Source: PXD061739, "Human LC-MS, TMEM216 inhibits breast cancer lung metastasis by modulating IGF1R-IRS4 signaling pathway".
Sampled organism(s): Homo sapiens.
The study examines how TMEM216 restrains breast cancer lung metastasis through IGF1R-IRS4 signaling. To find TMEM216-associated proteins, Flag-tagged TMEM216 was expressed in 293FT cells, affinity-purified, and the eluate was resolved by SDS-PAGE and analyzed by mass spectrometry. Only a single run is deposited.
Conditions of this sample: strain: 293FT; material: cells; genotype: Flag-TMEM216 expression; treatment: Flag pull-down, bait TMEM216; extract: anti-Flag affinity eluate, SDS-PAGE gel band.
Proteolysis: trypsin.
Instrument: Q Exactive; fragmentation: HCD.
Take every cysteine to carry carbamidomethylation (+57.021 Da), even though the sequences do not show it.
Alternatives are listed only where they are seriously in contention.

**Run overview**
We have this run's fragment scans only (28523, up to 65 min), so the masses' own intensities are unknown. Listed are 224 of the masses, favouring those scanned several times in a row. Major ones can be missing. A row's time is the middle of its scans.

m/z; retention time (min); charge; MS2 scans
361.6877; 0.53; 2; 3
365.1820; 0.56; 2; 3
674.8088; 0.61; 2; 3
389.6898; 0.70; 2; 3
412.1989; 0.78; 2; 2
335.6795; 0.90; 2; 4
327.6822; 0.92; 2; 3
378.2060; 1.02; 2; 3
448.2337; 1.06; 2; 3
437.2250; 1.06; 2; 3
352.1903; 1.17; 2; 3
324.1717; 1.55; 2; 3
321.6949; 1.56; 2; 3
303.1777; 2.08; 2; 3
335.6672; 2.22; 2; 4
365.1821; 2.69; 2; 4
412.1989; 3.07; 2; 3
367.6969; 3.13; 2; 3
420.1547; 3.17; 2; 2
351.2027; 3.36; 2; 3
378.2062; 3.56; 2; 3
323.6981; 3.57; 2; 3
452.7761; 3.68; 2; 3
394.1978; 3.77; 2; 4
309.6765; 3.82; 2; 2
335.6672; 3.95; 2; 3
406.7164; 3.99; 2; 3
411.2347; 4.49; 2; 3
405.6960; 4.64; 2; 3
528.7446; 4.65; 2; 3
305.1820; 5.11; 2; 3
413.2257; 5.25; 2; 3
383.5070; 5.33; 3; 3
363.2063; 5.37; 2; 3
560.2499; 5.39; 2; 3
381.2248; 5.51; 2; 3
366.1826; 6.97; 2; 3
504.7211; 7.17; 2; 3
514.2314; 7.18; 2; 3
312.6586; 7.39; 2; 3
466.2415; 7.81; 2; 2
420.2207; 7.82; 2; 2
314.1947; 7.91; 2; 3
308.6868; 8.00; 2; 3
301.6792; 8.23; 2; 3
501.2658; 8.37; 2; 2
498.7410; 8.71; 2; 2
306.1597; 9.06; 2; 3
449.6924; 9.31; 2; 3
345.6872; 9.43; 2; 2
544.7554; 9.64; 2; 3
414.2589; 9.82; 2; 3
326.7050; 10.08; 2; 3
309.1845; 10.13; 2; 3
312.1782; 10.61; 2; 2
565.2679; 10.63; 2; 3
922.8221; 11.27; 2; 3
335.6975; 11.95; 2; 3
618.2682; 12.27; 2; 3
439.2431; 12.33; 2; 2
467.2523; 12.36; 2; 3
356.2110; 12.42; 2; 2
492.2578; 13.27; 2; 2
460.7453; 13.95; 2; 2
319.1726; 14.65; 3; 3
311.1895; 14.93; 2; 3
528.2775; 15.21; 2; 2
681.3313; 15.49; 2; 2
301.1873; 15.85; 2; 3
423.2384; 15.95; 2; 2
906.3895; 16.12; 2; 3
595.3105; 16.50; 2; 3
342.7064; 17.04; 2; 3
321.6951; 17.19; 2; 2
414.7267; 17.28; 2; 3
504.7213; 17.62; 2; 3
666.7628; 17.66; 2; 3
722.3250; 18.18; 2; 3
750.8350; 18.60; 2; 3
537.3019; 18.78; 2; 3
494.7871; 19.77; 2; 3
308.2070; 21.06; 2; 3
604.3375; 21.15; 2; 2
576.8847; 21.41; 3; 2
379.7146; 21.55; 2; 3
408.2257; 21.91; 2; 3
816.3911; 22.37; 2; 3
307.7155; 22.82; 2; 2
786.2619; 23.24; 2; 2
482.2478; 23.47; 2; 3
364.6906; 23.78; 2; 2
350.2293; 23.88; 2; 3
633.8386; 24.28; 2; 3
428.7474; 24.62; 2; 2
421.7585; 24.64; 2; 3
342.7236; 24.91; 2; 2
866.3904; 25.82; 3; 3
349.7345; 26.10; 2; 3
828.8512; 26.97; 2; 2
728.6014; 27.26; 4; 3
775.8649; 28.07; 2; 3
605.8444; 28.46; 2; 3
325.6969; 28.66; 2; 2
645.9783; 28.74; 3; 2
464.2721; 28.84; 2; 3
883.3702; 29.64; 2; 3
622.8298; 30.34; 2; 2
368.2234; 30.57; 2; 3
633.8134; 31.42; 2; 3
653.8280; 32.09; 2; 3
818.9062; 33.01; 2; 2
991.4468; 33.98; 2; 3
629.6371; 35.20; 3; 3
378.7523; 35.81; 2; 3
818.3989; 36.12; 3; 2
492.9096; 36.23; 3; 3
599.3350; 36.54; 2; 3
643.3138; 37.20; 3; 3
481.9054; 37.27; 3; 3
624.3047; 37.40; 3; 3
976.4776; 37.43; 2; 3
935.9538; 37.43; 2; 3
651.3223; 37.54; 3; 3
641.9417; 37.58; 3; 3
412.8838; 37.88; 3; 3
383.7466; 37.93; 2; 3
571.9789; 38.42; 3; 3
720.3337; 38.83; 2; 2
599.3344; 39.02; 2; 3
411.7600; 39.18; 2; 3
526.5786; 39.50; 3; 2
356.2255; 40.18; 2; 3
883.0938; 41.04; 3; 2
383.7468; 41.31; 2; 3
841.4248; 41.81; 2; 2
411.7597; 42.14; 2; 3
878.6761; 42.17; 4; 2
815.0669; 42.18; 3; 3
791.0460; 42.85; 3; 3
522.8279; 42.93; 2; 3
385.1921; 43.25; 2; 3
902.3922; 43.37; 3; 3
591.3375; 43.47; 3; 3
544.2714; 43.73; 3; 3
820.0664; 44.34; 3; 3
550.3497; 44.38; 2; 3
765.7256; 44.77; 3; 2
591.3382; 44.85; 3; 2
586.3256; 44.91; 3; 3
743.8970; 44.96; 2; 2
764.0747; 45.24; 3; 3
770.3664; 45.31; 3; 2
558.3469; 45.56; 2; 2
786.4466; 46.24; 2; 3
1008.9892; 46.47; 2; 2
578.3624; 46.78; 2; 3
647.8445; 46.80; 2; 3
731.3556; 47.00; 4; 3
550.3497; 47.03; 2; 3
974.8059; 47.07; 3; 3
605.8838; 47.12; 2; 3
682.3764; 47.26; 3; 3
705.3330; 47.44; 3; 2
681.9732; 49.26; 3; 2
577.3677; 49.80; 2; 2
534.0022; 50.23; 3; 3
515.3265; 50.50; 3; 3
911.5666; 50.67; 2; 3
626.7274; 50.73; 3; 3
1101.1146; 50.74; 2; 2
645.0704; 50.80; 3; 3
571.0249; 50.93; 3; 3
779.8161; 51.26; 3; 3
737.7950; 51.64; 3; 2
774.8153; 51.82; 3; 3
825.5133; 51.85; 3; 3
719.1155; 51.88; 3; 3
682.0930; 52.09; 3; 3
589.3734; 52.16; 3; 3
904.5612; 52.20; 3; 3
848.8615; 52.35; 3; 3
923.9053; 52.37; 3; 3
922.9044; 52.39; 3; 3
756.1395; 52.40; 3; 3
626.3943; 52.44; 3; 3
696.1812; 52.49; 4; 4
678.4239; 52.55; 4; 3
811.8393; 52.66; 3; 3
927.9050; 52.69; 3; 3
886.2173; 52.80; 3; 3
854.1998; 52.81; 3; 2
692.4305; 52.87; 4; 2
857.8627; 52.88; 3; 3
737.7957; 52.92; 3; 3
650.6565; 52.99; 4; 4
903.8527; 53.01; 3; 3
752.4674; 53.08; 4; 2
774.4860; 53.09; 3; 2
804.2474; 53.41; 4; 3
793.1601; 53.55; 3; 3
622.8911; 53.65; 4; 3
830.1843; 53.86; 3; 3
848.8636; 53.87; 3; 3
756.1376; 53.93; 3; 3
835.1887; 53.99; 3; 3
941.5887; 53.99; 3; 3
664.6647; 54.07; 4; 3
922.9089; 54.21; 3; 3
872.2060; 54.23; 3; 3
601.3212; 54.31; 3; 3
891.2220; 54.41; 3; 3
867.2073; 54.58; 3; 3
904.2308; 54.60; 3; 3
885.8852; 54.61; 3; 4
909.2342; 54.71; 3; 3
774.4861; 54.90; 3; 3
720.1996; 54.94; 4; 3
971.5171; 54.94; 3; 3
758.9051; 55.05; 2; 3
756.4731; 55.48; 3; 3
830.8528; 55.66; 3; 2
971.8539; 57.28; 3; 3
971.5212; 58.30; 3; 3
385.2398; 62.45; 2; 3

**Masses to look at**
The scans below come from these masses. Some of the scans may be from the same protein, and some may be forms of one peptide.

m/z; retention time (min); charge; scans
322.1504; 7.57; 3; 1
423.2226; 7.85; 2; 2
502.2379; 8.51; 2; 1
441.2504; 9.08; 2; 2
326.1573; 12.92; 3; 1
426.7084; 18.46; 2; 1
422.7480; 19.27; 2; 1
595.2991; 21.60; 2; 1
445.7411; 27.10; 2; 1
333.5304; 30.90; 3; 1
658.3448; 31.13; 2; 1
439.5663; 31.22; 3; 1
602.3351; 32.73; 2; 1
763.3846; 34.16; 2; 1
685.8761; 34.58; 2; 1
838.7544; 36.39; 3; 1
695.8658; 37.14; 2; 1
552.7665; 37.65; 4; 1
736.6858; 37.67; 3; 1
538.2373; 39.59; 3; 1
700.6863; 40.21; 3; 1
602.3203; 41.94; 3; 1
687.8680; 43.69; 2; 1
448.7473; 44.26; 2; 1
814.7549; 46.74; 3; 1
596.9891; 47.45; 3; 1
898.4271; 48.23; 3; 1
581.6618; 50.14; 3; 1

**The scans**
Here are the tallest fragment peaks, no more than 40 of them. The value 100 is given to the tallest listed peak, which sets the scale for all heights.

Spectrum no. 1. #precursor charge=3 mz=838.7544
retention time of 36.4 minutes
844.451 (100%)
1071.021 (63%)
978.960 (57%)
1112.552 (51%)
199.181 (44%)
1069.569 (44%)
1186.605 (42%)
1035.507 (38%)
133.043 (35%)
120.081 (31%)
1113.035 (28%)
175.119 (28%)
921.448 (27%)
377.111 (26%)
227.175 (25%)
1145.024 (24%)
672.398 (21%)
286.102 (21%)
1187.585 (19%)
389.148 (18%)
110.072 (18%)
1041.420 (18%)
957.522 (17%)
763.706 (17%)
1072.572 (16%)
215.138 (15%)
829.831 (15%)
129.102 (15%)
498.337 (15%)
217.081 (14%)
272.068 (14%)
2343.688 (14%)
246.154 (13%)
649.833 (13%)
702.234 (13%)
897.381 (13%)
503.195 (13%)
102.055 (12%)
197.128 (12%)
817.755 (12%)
Proposed peptides: {"ILM(ox)AIDSELVDRDVVHTSEEAR": "90%"}
Peaks accounted for: 102.06 Imm-E, 110.07 Imm-H, 175.12 y1, 199.18 a2, 227.18 b2, 246.15 y2, 649.83 y11 2+, 921.45 y16 2+, 978.96 y17 2+, 1035.51 y18 2+, 1071.02 y19 2+

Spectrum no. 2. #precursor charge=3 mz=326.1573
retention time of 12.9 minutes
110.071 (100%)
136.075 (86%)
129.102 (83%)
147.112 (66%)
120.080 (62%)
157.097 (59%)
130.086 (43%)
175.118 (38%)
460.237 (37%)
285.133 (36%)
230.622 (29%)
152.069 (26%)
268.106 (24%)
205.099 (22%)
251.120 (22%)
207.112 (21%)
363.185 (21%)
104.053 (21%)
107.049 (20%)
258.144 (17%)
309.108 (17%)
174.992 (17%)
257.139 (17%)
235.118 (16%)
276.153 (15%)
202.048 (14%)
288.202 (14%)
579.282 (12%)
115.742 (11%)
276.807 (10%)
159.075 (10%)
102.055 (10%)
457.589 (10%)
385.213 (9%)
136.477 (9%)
Proposed peptides: {"TMFHPSEK": "98%"}
Peaks accounted for: 102.06 Imm-E, 104.05 Imm-M, 110.07 Imm-H, 120.08 Imm-F, 129.10 y1-H2O, 130.09 y1-NH3, 147.11 y1, 205.10 a2, 230.62 y4 2+, 235.12 HP internal, 257.14 FH-CO internal, 258.14 y2-H2O, 276.15 y2, 285.13 FH internal, 363.19 y3, 460.24 y4, 579.28 y5-H2O

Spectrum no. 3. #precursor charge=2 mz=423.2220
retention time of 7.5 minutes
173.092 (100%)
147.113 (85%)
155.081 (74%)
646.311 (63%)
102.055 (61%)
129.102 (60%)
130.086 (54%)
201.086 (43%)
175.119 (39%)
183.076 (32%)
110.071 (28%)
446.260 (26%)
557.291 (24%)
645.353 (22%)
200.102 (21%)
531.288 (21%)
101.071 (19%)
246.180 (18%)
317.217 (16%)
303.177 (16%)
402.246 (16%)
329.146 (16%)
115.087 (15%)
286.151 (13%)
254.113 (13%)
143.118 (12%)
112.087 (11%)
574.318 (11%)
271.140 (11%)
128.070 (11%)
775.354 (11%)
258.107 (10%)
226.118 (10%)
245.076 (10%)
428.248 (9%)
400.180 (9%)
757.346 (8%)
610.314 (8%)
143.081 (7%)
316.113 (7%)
Proposed peptides: {"EAAQEAVK": "99%"}
Peaks accounted for: 101.07 Imm-Q, 102.06 a1, 115.09 AA-CO internal, 129.10 y1-H2O, 130.09 y1-NH3, 143.08 AA internal, 147.11 y1, 173.09 a2, 183.08 b2-H2O, 200.10 AQ internal, 201.09 b2, 246.18 y2, 254.11 b3-H2O, 258.11 QE internal, 271.14 AAQ internal, 317.22 y3, 329.15 AQE internal, 400.18 b4, 428.25 y4-H2O, 446.26 y4, 557.29 y5-NH3, 574.32 y5, 645.35 y6

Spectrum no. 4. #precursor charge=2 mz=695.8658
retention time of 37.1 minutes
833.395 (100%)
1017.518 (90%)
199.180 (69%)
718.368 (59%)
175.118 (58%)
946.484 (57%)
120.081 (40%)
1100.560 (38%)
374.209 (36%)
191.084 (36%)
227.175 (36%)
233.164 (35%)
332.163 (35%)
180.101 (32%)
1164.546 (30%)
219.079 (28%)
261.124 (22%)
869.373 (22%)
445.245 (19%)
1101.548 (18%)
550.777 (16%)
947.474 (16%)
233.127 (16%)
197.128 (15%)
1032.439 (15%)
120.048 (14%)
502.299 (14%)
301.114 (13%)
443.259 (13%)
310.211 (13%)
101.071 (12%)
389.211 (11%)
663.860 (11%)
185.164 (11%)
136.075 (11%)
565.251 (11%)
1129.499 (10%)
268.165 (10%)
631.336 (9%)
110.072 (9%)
Proposed peptides: {"ILM(ox)AIDSELVDR": "99%"}
Peaks accounted for: 175.12 y1, 191.08 M(ox)A-CO internal, 199.18 a2, 219.08 M(ox)A internal, 227.18 b2, 261.12 LM(ox) internal, 310.21 b3-CH4SO, 332.16 LM(ox)A internal, 374.21 b3, 389.21 y3, 445.25 b4, 502.30 y4, 631.34 y5, 663.86 precursor-CH4SO 2+, 718.37 y6, 833.40 y7, 946.48 y8, 1017.52 y9, 1100.56 y10-CH4SO, 1164.55 y10

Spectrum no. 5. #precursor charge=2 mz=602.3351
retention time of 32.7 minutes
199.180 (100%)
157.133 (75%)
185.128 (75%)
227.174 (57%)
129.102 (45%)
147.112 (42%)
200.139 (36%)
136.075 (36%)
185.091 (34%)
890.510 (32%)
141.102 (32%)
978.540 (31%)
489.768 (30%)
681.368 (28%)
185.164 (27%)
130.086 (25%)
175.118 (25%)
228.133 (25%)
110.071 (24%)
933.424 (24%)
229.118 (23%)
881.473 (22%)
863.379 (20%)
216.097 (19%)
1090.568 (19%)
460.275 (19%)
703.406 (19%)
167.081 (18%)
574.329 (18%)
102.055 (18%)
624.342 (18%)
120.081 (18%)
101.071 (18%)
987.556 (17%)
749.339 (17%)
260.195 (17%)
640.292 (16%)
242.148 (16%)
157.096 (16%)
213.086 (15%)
Proposed peptides: {"IAEGPYIDVVK": "99%"}
Peaks accounted for: 102.06 Imm-E, 129.10 y1-H2O, 130.09 y1-NH3, 136.08 Imm-Y, 147.11 y1, 157.13 a2, 185.13 b2, 460.28 y4, 1090.57 y10

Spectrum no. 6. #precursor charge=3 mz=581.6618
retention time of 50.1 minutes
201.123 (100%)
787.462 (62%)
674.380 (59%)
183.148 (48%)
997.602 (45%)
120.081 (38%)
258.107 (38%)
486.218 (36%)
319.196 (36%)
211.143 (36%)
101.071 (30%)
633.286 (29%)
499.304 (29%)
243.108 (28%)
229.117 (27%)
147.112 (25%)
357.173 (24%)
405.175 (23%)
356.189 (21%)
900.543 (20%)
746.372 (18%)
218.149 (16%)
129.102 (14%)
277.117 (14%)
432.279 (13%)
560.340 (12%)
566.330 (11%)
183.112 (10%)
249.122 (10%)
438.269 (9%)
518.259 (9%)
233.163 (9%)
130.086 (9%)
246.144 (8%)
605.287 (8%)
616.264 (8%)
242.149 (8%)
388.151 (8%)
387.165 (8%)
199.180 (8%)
Proposed peptides: {"DLQEFIPLINQITAK": "99%"}
Peaks accounted for: 101.07 Imm-Q, 120.08 Imm-F, 129.10 y1-H2O, 130.09 y1-NH3, 147.11 y1, 183.15 IP-CO internal, 201.12 a2, 211.14 IP internal, 218.15 y2, 229.12 b2, 242.15 LQ internal, 243.11 NQ internal, 249.12 EF-CO internal, 258.11 QE internal, 277.12 EF internal, 319.20 y3, 356.19 INQ internal, 357.17 b3, 387.17 QEF-H2O internal, 405.18 QEF internal, 432.28 y4, 438.27 PLIN internal, 486.22 b4, 499.30 y9 2+, 518.26 LQEF internal, 560.34 y5, 566.33 PLINQ internal, 605.29 a5, 616.26 b5-NH3, 633.29 b5, 674.38 y6, 746.37 b6, 787.46 y7, 900.54 y8, 997.60 y9

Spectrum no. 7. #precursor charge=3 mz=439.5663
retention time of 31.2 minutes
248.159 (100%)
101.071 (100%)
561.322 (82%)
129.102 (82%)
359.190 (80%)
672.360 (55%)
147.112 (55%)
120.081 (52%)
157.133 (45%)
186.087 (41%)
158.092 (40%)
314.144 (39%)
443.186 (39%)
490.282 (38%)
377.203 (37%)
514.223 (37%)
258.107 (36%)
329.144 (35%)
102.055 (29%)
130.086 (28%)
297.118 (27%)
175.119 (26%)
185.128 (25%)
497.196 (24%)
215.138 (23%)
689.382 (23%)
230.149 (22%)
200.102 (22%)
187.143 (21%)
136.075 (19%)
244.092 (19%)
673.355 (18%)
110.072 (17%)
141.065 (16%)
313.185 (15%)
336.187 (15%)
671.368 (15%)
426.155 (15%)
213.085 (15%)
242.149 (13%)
Proposed peptides: {"NAQEALQAIETK isolated at M+1": "99%"}
Peaks accounted for: 101.07 Imm-Q, 102.06 Imm-E, 129.10 y1-H2O, 130.09 y1-NH3, 147.11 y1, 157.13 AL-CO internal, 158.09 a2, 185.13 AL internal, 186.09 b2, 200.10 AQ internal, 230.15 y2-H2O, 242.15 LQ internal, 248.16 y2, 258.11 QE internal, 297.12 b3-NH3, 313.19 ALQ internal, 314.14 b3, 329.14 AQE internal, 336.19 y6-H2O 2+, 359.19 y3-H2O, 377.20 y3, 426.16 b4-NH3, 443.19 b4, 490.28 y4, 497.20 b5-NH3, 514.22 b5, 561.32 y5, 671.37 y6-H2O, 672.36 y6-NH3, 689.38 y6

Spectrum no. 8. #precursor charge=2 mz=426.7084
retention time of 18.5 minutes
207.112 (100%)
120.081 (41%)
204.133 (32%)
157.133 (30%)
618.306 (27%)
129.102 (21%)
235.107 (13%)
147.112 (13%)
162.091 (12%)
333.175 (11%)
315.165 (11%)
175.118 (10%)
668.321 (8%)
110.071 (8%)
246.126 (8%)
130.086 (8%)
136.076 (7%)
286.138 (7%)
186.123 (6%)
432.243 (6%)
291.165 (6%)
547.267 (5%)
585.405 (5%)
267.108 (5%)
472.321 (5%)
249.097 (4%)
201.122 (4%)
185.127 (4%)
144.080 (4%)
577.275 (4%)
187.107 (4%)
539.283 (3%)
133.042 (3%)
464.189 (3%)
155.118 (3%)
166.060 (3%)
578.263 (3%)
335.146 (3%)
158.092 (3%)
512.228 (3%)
Proposed peptides: {"SFADVEGK": "99%"}
Peaks accounted for: 120.08 Imm-F, 129.10 y1-H2O, 130.09 y1-NH3, 147.11 y1, 186.12 y2-H2O, 187.11 y2-NH3, 204.13 y2, 207.11 a2, 235.11 b2, 286.14 ADV internal, 315.17 y3-H2O, 333.18 y3, 432.24 y4, 547.27 y5, 618.31 y6

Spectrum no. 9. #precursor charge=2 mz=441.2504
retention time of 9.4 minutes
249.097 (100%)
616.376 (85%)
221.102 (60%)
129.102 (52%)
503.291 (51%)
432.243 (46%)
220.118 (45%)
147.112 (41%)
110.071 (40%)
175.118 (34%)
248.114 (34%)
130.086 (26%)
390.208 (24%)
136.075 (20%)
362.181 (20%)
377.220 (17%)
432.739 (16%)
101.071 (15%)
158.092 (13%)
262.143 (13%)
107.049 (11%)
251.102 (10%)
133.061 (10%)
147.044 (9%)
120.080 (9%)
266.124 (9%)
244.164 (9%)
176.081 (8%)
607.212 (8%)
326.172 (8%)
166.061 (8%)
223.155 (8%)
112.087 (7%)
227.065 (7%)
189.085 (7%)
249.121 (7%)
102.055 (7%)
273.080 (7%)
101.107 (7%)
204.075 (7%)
Proposed peptides: {"QHLLQSR": "99%"}
Peaks accounted for: 101.07 a1, 110.07 Imm-H, 112.09 Imm-R-NH3, 158.09 y1-NH3, 175.12 y1, 248.11 b2-H2O, 249.10 b2-NH3, 266.12 b2, 362.18 b3-NH3, 377.22 y6 2+, 390.21 y3, 432.24 precursor-H2O 2+, 432.74 precursor-NH3 2+, 503.29 y4, 616.38 y5

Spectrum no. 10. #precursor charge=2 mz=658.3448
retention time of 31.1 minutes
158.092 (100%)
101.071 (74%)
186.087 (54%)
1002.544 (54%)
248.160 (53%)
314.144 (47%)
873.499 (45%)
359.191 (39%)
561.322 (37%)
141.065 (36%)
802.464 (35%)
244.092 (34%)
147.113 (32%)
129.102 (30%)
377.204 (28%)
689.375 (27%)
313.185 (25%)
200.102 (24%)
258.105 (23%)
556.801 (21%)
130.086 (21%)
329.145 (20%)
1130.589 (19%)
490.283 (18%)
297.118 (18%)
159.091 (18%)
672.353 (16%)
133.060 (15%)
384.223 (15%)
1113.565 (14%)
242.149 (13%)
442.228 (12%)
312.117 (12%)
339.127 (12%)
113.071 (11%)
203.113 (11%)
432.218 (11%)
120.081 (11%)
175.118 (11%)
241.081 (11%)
Proposed peptides: {"NAQEALQAIETK": "99%"}
Peaks accounted for: 101.07 Imm-Q, 129.10 y1-H2O, 130.09 y1-NH3, 147.11 y1, 158.09 a2, 186.09 b2, 200.10 AQ internal, 242.15 LQ internal, 248.16 y2, 258.11 QE internal, 297.12 b3-NH3, 313.19 ALQ internal, 314.14 b3, 329.15 AQE internal, 359.19 y3-H2O, 377.20 y3, 384.22 ALQA internal, 442.23 QEAL internal, 490.28 y4, 556.80 y10-H2O 2+, 561.32 y5, 672.35 y6-NH3, 689.38 y6, 802.46 y7, 873.50 y8, 1002.54 y9, 1113.57 y10-NH3, 1130.59 y10

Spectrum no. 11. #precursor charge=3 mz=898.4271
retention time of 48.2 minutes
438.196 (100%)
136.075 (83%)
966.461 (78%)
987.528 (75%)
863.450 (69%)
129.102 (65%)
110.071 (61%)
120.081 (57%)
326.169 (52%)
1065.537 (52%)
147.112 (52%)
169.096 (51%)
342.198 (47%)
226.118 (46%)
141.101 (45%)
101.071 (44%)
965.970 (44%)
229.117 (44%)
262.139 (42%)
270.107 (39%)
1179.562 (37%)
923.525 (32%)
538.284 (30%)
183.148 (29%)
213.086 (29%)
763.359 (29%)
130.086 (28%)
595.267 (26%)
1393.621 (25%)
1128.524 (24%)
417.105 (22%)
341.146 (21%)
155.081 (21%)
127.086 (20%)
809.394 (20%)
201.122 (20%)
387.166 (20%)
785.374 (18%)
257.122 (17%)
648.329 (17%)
Proposed peptides: {"PAGPDPLDPTDLNGAHFDPEVYLDK": "90%"}
Peaks accounted for: 110.07 Imm-H, 120.08 Imm-F, 127.09 GP-CO internal, 129.10 y1-H2O, 130.09 y1-NH3, 136.08 Imm-Y, 141.10 a2, 147.11 y1, 155.08 GP internal, 169.10 b2, 201.12 LD-CO internal, 213.09 PD internal, 226.12 b3, 229.12 LD internal, 262.14 y2, 270.11 GPD internal, 326.17 DPL internal, 341.15 AGPD internal, 438.20 b5, 538.28 y4, 648.33 b7, 763.36 b8, 809.39 y14 2+, 863.45 y7, 965.97 y17 2+, 1128.52 y20 2+

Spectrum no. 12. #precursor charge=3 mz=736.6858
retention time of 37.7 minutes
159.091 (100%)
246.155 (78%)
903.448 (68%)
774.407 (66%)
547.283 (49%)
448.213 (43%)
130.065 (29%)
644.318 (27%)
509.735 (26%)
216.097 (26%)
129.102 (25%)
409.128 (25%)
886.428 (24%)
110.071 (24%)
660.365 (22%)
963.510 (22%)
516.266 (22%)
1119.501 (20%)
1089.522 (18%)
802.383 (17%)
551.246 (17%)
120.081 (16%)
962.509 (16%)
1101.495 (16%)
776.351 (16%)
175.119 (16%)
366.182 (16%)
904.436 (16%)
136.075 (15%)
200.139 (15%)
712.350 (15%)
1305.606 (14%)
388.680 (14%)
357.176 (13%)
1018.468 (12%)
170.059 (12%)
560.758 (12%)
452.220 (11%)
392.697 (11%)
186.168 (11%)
Proposed peptides: {"AHGHLQSATDTWENLVSDAR": "99%"}
Peaks accounted for: 110.07 Imm-H, 159.09 Imm-W, 175.12 y1, 216.10 y4-NH3 2+, 246.16 y2, 357.18 b7-H2O 2+, 366.18 b7 2+, 392.70 b8-H2O 2+, 448.21 y4, 452.22 b9 2+, 509.74 b10 2+, 516.27 b5, 547.28 y5, 644.32 b6, 660.37 y6, 774.41 y7, 802.38 b8, 886.43 b9-NH3, 903.45 b9, 1018.47 b10, 1089.52 y9, 1101.50 b11-H2O, 1119.50 b11, 1305.61 b12

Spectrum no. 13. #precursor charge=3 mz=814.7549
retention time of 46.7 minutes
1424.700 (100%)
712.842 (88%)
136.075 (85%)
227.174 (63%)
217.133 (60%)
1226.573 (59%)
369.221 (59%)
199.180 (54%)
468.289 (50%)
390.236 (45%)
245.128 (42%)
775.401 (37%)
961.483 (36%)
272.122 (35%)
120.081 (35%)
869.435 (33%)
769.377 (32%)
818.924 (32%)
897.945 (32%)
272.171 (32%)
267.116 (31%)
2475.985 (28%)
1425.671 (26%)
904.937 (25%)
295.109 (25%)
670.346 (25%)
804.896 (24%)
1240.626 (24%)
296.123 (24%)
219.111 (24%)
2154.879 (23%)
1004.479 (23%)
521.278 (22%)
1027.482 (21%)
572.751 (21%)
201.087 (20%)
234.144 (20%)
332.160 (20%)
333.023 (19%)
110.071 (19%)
Proposed peptides: {"LLYMLAEALPVSHGAHFSGDVSK": "90%"}
Peaks accounted for: 110.07 Imm-H, 120.08 Imm-F, 136.08 Imm-Y, 199.18 a2, 201.09 AE internal, 227.17 b2, 234.14 y2, 267.12 YM-CO internal, 272.12 AEA internal, 295.11 YM internal, 390.24 b3, 521.28 b4, 712.84 y14 2+, 769.38 y15 2+, 804.90 y16 2+, 869.44 y17 2+, 904.94 y18 2+, 961.48 y19 2+, 1004.48 y10, 1424.70 y14

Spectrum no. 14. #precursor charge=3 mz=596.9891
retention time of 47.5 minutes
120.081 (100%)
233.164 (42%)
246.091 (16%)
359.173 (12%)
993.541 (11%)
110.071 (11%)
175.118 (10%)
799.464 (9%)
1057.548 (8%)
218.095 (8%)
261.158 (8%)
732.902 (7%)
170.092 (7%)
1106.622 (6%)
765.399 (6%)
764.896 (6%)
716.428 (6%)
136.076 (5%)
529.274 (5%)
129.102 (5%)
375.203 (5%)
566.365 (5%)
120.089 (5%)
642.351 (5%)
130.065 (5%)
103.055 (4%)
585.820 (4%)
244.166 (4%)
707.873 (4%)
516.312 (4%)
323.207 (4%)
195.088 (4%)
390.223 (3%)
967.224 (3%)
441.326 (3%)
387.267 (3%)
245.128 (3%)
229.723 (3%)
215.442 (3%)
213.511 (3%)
Proposed peptides: {"FINMLLGHM(ox)SIEVLR": "99%"}
Peaks accounted for: 110.07 Imm-H, 120.08 Imm-F, 175.12 y1, 195.09 GH internal, 218.10 NM-CO internal, 233.16 a2, 246.09 NM internal, 261.16 b2, 359.17 INM internal, 375.20 b3, 387.27 y3, 516.31 y4, 529.27 y9 2+, 585.82 y10 2+, 642.35 y11 2+, 707.87 y12 2+, 716.43 y6, 732.90 y13-CH4SO 2+, 764.90 y13 2+, 765.40 y13 2+ isotope, 799.46 y7-CH4SO, 993.54 y9-CH4SO, 1057.55 y9, 1106.62 y10-CH4SO

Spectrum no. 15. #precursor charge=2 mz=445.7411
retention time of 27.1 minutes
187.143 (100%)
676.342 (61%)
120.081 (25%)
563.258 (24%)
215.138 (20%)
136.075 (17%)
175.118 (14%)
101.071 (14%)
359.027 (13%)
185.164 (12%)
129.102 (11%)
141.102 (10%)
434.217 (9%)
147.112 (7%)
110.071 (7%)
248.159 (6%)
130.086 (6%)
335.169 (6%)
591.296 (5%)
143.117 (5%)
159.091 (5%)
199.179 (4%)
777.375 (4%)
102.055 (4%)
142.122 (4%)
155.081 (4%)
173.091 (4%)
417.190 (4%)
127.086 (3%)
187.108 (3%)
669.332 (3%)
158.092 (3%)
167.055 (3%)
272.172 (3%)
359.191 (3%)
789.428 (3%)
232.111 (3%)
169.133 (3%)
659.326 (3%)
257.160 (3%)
Proposed peptides: {"TLLECVR": "99%"}
Peaks accounted for: 102.06 Imm-E, 158.09 y1-NH3, 175.12 y1, 187.14 a2, 215.14 b2, 257.16 y2-NH3, 417.19 y3-NH3, 434.22 y3, 563.26 y4, 676.34 y5, 789.43 y6

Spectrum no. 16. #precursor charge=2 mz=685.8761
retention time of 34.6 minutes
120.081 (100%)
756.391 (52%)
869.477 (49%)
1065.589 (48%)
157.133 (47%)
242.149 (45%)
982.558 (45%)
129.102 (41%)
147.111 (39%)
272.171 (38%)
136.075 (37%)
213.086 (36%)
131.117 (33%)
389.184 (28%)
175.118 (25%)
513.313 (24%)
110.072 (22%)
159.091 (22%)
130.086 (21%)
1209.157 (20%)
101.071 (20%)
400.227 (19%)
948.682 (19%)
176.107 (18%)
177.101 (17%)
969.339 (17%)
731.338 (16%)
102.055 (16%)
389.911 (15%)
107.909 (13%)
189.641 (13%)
Proposed peptides: {"LQM(ox)ILNEIQPR": "99%"}
Peaks accounted for: 101.07 Imm-Q, 102.06 Imm-E, 175.12 y1, 242.15 b2, 272.17 y2, 389.18 b3, 400.23 y3, 513.31 y4, 756.39 y6, 869.48 y7, 982.56 y8

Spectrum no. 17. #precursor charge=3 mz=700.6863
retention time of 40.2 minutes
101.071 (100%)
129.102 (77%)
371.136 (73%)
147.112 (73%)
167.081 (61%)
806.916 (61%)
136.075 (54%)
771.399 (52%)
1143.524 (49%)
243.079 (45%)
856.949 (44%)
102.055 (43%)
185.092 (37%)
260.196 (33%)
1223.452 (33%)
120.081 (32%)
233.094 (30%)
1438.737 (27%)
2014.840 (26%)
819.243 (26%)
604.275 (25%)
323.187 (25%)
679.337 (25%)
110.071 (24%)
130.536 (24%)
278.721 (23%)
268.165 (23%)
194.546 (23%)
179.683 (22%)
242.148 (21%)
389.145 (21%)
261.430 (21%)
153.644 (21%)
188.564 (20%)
Proposed peptides: {"EMQVAALTICHQDLETLK": "90%"}
Peaks accounted for: 101.07 Imm-Q, 102.06 a1, 110.07 Imm-H, 129.10 y1-H2O, 147.11 y1, 233.09 a2, 242.15 VAA internal, 243.08 b2-H2O, 260.20 y2, 371.14 b3-H2O, 389.15 b3, 679.34 y11 2+, 771.40 y13 2+, 806.92 y14 2+, 1143.52 y9

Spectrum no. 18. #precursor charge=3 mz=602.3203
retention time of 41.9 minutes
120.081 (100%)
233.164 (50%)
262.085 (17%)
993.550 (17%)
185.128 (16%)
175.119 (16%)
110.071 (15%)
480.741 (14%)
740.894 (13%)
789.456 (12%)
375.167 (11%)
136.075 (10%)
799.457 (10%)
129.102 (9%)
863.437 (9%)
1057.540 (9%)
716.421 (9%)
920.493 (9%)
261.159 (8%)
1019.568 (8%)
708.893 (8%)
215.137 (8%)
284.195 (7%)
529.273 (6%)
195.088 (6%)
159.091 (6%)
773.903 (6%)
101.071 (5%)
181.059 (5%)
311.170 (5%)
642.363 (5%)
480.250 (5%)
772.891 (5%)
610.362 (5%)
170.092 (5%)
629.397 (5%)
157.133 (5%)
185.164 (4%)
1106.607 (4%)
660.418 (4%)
Relative to scan 14, this peptide measures about 15.99 Da heavier. Recurring here: scan 14's b2, y1, y6, y9, y9 2+ and y11 2+. Moved by the same mass, divided by the ion's charge: scan 14's y13 2+ to 772.89.
Proposed peptides: {"FINM(ox)LLGHM(ox)SIEVLR": "90%"}
Peaks accounted for: 110.07 Imm-H, 120.08 Imm-F, 175.12 y1, 195.09 GH internal, 233.16 a2, 261.16 b2, 262.09 NM(ox) internal, 284.20 LLG internal, 375.17 INM(ox) internal, 529.27 y9 2+, 610.36 y11-CH4SO 2+, 629.40 y5, 642.36 y11 2+, 716.42 y6, 740.89 y13-CH4SO 2+, 772.89 y13 2+, 993.55 y9-CH4SO, 1057.54 y9

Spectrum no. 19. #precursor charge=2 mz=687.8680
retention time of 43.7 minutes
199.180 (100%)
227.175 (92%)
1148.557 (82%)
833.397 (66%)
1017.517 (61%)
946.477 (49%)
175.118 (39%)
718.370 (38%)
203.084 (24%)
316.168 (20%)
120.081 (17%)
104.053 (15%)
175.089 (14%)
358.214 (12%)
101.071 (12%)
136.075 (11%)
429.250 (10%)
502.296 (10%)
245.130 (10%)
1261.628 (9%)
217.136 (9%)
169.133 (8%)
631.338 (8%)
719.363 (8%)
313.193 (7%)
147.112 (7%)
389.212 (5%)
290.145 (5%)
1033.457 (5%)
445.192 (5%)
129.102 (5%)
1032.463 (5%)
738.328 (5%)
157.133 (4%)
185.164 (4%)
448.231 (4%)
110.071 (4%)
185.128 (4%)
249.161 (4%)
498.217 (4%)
Against scan 4, the neutral mass is about 16.00 Da lighter. Recurring here: scan 4's y1, y3, y4, y5, y6, y7, y8 and y9. Moved by the same mass: scan 4's b3 to 358.21, b4 to 429.25, y10 to 1148.56.
Proposed peptides: {"ILMAIDSELVDR": "99%"}
Peaks accounted for: 104.05 Imm-M, 157.13 AI-CO internal, 175.09 MA-CO internal, 175.12 y1, 185.13 AI internal, 199.18 a2, 203.08 MA internal, 217.14 LM-CO internal, 227.18 b2, 245.13 LM internal, 290.15 y2, 316.17 LMA internal, 358.21 b3, 389.21 y3, 429.25 b4, 445.19 IDSE internal, 502.30 y4, 631.34 y5, 718.37 y6, 833.40 y7, 946.48 y8, 1017.52 y9, 1148.56 y10

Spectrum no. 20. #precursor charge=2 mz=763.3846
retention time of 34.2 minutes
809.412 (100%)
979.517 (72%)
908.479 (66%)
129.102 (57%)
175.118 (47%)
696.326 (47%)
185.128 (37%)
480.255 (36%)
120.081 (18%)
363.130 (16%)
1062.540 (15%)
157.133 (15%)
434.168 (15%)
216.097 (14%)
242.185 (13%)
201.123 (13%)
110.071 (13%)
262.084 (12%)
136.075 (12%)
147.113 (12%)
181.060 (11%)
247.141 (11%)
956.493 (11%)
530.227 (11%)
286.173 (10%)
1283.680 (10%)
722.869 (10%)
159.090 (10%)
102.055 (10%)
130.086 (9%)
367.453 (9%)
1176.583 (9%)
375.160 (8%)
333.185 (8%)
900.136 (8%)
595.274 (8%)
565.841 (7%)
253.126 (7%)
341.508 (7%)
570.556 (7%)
Proposed peptides: {"LATNM(ox)AVITDFSAR": "99%"}
Peaks accounted for: 120.08 Imm-F, 157.13 a2, 175.12 y1, 185.13 b2, 216.10 TN internal, 262.08 NM(ox) internal, 286.17 b3, 333.19 y3, 363.13 TNM(ox) internal, 434.17 ATNM(ox) internal, 480.26 y4, 530.23 b5-NH3, 595.27 y5, 696.33 y6, 809.41 y7, 908.48 y8, 979.52 y9

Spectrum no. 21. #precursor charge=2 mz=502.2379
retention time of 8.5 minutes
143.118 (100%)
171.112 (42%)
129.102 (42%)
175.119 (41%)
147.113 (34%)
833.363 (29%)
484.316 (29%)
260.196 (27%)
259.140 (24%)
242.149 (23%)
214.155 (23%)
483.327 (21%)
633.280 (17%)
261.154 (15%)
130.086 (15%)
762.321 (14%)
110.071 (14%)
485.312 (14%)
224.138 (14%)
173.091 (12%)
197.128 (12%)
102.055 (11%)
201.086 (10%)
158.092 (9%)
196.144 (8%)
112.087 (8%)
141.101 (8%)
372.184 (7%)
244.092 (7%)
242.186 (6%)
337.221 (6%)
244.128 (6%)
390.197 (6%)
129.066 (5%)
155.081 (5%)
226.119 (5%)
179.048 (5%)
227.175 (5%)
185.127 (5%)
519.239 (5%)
Proposed peptides: {"GLAENEENK": "99%"}
Peaks accounted for: 102.06 Imm-E, 129.10 y1-H2O, 130.09 y1-NH3, 143.12 a2, 147.11 y1, 171.11 b2, 173.09 AE-CO internal, 185.13 LA internal, 201.09 AE internal, 214.16 a3, 224.14 b3-H2O, 242.15 b3, 244.09 EN internal, 244.13 y2-NH3, 261.15 y2, 372.18 y3-H2O, 390.20 y3, 519.24 y4, 633.28 y5, 762.32 y6, 833.36 y7

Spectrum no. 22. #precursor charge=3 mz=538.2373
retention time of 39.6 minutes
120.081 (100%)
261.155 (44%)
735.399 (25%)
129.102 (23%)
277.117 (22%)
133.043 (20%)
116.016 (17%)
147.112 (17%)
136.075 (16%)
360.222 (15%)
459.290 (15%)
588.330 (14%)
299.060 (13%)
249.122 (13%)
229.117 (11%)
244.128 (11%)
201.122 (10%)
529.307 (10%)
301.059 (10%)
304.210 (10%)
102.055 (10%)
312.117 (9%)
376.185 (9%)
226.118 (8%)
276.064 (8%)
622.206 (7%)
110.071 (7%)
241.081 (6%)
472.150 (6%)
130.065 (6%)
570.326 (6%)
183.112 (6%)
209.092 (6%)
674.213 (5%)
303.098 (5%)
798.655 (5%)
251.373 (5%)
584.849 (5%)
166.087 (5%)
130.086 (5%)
Proposed peptides: {"EEACDCLFEVVNK": "99%"}
Peaks accounted for: 102.06 a1, 120.08 Imm-F, 129.10 y1-H2O, 130.09 y1-NH3, 133.04 Imm-C(cam), 147.11 y1, 201.12 EV-CO internal, 229.12 EV internal, 241.08 b2-H2O, 244.13 y2-NH3, 249.12 FE-CO internal, 261.16 y2, 276.06 CD internal, 277.12 FE internal, 312.12 b3-H2O, 360.22 y3, 376.19 FEV internal, 459.29 y4, 472.15 b4-H2O, 570.33 y5-H2O, 588.33 y5, 735.40 y6

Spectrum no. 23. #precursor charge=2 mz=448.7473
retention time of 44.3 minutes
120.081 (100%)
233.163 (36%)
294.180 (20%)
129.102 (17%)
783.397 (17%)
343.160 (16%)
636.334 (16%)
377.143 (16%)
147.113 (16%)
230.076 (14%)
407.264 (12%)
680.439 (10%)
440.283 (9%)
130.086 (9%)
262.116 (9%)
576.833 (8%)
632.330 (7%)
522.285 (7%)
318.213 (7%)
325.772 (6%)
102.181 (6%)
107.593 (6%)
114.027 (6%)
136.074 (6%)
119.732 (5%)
Proposed peptides: {"LFNDLFK": "99%"}
Peaks accounted for: 120.08 Imm-F, 129.10 y1-H2O, 130.09 y1-NH3, 147.11 y1, 230.08 ND internal, 233.16 a2, 262.12 FN internal, 294.18 y2, 343.16 NDL internal, 377.14 FND internal, 407.26 y3, 522.29 y4, 636.33 y5, 783.40 y6

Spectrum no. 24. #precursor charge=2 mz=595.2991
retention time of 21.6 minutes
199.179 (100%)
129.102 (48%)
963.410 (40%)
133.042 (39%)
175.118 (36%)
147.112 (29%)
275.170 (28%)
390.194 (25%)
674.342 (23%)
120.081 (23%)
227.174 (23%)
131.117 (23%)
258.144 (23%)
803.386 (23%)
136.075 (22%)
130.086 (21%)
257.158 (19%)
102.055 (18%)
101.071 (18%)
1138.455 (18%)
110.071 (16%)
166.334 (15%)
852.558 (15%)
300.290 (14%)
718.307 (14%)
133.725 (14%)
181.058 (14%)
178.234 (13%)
Proposed peptides: {"ILCEGNLDQK": "99%"}
Peaks accounted for: 101.07 Imm-Q, 102.06 Imm-E, 129.10 y1-H2O, 130.09 y1-NH3, 133.04 Imm-C(cam), 147.11 y1, 199.18 a2, 227.17 b2, 257.16 y2-H2O, 258.14 y2-NH3, 275.17 y2, 390.19 y3, 674.34 y6, 803.39 y7, 963.41 y8

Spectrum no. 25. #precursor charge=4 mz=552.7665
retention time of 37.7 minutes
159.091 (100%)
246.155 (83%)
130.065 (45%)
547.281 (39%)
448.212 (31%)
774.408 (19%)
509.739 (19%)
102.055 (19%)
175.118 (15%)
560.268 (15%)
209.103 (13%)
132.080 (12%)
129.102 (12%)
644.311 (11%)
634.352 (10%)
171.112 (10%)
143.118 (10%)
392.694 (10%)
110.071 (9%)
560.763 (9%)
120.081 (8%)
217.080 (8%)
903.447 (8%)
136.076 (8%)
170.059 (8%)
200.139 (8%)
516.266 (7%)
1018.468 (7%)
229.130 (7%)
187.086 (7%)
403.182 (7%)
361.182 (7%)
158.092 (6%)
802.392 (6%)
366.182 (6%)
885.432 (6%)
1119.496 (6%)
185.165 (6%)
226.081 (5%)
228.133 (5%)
Same neutral mass as scan 12, in a different charge state and at about the same time. The peaks in common include that scan's b9, b10, b10 2+, y1, y2, y4, y5 and y7.
Proposed peptides: {"AHGHLQSATDTWENLVSDAR": "99%"}
Peaks accounted for: 102.06 Imm-E, 110.07 Imm-H, 158.09 y1-NH3, 159.09 Imm-W, 175.12 y1, 200.14 NL-CO internal, 209.10 b2, 217.08 TD internal, 228.13 NL internal, 229.13 y2-NH3, 246.16 y2, 361.18 y3, 366.18 b7 2+, 392.69 b8-H2O 2+, 403.18 b4, 448.21 y4, 509.74 b10 2+, 516.27 b5, 547.28 y5, 774.41 y7, 802.39 b8, 885.43 b9-H2O, 903.45 b9, 1018.47 b10

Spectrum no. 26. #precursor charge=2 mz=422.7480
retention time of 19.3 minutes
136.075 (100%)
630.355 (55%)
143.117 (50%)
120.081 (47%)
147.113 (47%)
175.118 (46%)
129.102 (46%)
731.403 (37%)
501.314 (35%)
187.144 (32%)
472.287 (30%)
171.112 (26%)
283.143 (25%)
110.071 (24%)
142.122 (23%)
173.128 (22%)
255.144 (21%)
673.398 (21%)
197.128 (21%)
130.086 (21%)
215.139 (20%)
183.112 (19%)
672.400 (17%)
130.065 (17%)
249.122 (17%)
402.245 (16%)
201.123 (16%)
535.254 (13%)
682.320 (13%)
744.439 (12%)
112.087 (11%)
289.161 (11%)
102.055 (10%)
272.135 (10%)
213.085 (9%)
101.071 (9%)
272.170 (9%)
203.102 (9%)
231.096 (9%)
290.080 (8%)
Proposed peptides: {"LTEVLNR": "99%"}
Peaks accounted for: 102.06 Imm-E, 112.09 Imm-R-NH3, 175.12 y1, 187.14 a2, 197.13 b2-H2O, 215.14 b2, 272.14 y2-NH3, 289.16 y2, 402.25 y3, 501.31 y4, 630.36 y5, 731.40 y6

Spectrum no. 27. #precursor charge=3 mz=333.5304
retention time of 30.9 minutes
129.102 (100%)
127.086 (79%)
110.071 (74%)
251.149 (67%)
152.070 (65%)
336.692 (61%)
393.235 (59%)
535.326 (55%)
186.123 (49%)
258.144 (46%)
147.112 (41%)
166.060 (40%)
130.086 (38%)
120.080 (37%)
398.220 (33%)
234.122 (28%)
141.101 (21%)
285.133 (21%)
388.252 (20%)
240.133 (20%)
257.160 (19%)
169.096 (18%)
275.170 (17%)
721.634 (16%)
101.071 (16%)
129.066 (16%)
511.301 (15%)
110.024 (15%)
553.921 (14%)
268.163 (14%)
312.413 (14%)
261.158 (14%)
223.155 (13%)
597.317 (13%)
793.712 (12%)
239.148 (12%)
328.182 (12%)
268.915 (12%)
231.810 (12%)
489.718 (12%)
Proposed peptides: {"NVLHFLQK": "99%"}
Peaks accounted for: 101.07 Imm-Q, 110.07 Imm-H, 120.08 Imm-F, 129.10 y1-H2O, 130.09 y1-NH3, 147.11 y1, 186.12 a2, 223.16 LH-CO internal, 251.15 LH internal, 257.16 y2-H2O, 258.14 y2-NH3, 261.16 FL internal, 268.16 y4 2+, 275.17 y2, 285.13 HF internal, 328.18 y5-NH3 2+, 336.69 y5 2+, 388.25 y3, 393.24 y6 2+, 511.30 LHFL internal, 535.33 y4

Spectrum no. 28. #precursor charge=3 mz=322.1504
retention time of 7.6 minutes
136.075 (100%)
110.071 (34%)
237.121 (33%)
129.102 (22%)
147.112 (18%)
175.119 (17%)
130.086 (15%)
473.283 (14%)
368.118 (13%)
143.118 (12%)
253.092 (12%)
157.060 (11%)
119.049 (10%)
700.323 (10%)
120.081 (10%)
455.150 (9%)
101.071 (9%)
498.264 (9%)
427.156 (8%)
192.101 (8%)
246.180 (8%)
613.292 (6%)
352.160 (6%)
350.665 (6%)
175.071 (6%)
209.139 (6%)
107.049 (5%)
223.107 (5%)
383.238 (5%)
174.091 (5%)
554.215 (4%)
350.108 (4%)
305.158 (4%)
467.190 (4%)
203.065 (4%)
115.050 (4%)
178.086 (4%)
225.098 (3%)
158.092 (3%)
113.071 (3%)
Proposed peptides: {"TYSDDHVK": "99%"}
Peaks accounted for: 110.07 Imm-H, 129.10 y1-H2O, 130.09 y1-NH3, 136.08 Imm-Y, 147.11 y1, 175.07 SD-CO internal, 203.07 SD internal, 225.10 DH-CO internal, 237.12 a2, 246.18 y2, 253.09 DH internal, 350.67 y6 2+, 352.16 DHV internal, 368.12 DDH internal, 383.24 y3, 455.15 SDDH internal, 467.19 DDHV internal, 498.26 y4, 613.29 y5, 700.32 y6

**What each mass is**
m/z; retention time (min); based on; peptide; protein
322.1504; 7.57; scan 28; TYSDDHVK; XPOT
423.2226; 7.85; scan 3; EAAQEAVK; SYNCRIP (or a close relative)
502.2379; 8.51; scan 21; GLAENEENK; TMEM259
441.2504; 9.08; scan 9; QHLLQSR; THADA
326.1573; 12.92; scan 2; TMFHPSEK; THADA
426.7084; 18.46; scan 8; SFADVEGK; THADA
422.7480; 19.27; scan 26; LTEVLNR; THADA (or a close relative)
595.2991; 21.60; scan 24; ILCEGNLDQK; THADA
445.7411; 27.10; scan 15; TLLECVR; VPS51
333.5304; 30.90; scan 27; NVLHFLQK; THADA
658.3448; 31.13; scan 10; NAQEALQAIETK; XPOT
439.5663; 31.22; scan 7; NAQEALQAIETK isolated at M+1; XPOT
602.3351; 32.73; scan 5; IAEGPYIDVVK; SNX14
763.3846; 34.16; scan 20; LATNM(ox)AVITDFSAR; VPS51
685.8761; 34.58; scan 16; LQM(ox)ILNEIQPR; THADA
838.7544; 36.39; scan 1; ILM(ox)AIDSELVDRDVVHTSEEAR; XPOT
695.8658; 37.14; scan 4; ILM(ox)AIDSELVDR; XPOT
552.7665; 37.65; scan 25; AHGHLQSATDTWENLVSDAR; THADA
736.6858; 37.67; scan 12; AHGHLQSATDTWENLVSDAR; THADA
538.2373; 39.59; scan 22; EEACDCLFEVVNK; XPOT
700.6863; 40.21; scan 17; EMQVAALTICHQDLETLK; THADA
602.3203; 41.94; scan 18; FINM(ox)LLGHM(ox)SIEVLR; XPOT
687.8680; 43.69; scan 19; ILMAIDSELVDR; XPOT
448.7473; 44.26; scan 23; LFNDLFK; SNX14
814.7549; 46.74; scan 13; LLYMLAEALPVSHGAHFSGDVSK; XPOT
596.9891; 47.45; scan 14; FINMLLGHM(ox)SIEVLR; XPOT
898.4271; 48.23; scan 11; PAGPDPLDPTDLNGAHFDPEVYLDK; VPS51
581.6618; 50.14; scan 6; DLQEFIPLINQITAK; XPOT

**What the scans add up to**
- Scans 1, 4, 6, 7, 10, 13, 14, 18, 19, 22 and 28: 8 peptides of Exportin-T (XPOT, O43592). These scans cover residues 46-53, 145-166, 226-253, 317-328, 452-474 and 738-752 of its 962 residues.
- Scans 2, 8, 9, 12, 16, 17, 24, 25, 26 and 27: 9 peptides of tRNA (32-2'-O)-methyltransferase regulator THADA (THADA, Q6YHU6). These scans cover residues 8-33, 161-168, 261-268, 533-542, 606-625, 988-998, 1098-1104 and 1119-1125 of its 1953 residues. 1 of the peptides could also come from a close relative.
- Scans 5 and 23: 2 peptides of Sorting nexin-14 (SNX14, Q9Y5W7). These scans cover residues 422-432 and 757-763 of its 946 residues.
- Scans 11, 15 and 20: 3 peptides of Vacuolar protein sorting-associated protein 51 homolog (VPS51, Q9UID3). These scans cover residues 52-76, 139-152 and 710-716 of its 782 residues.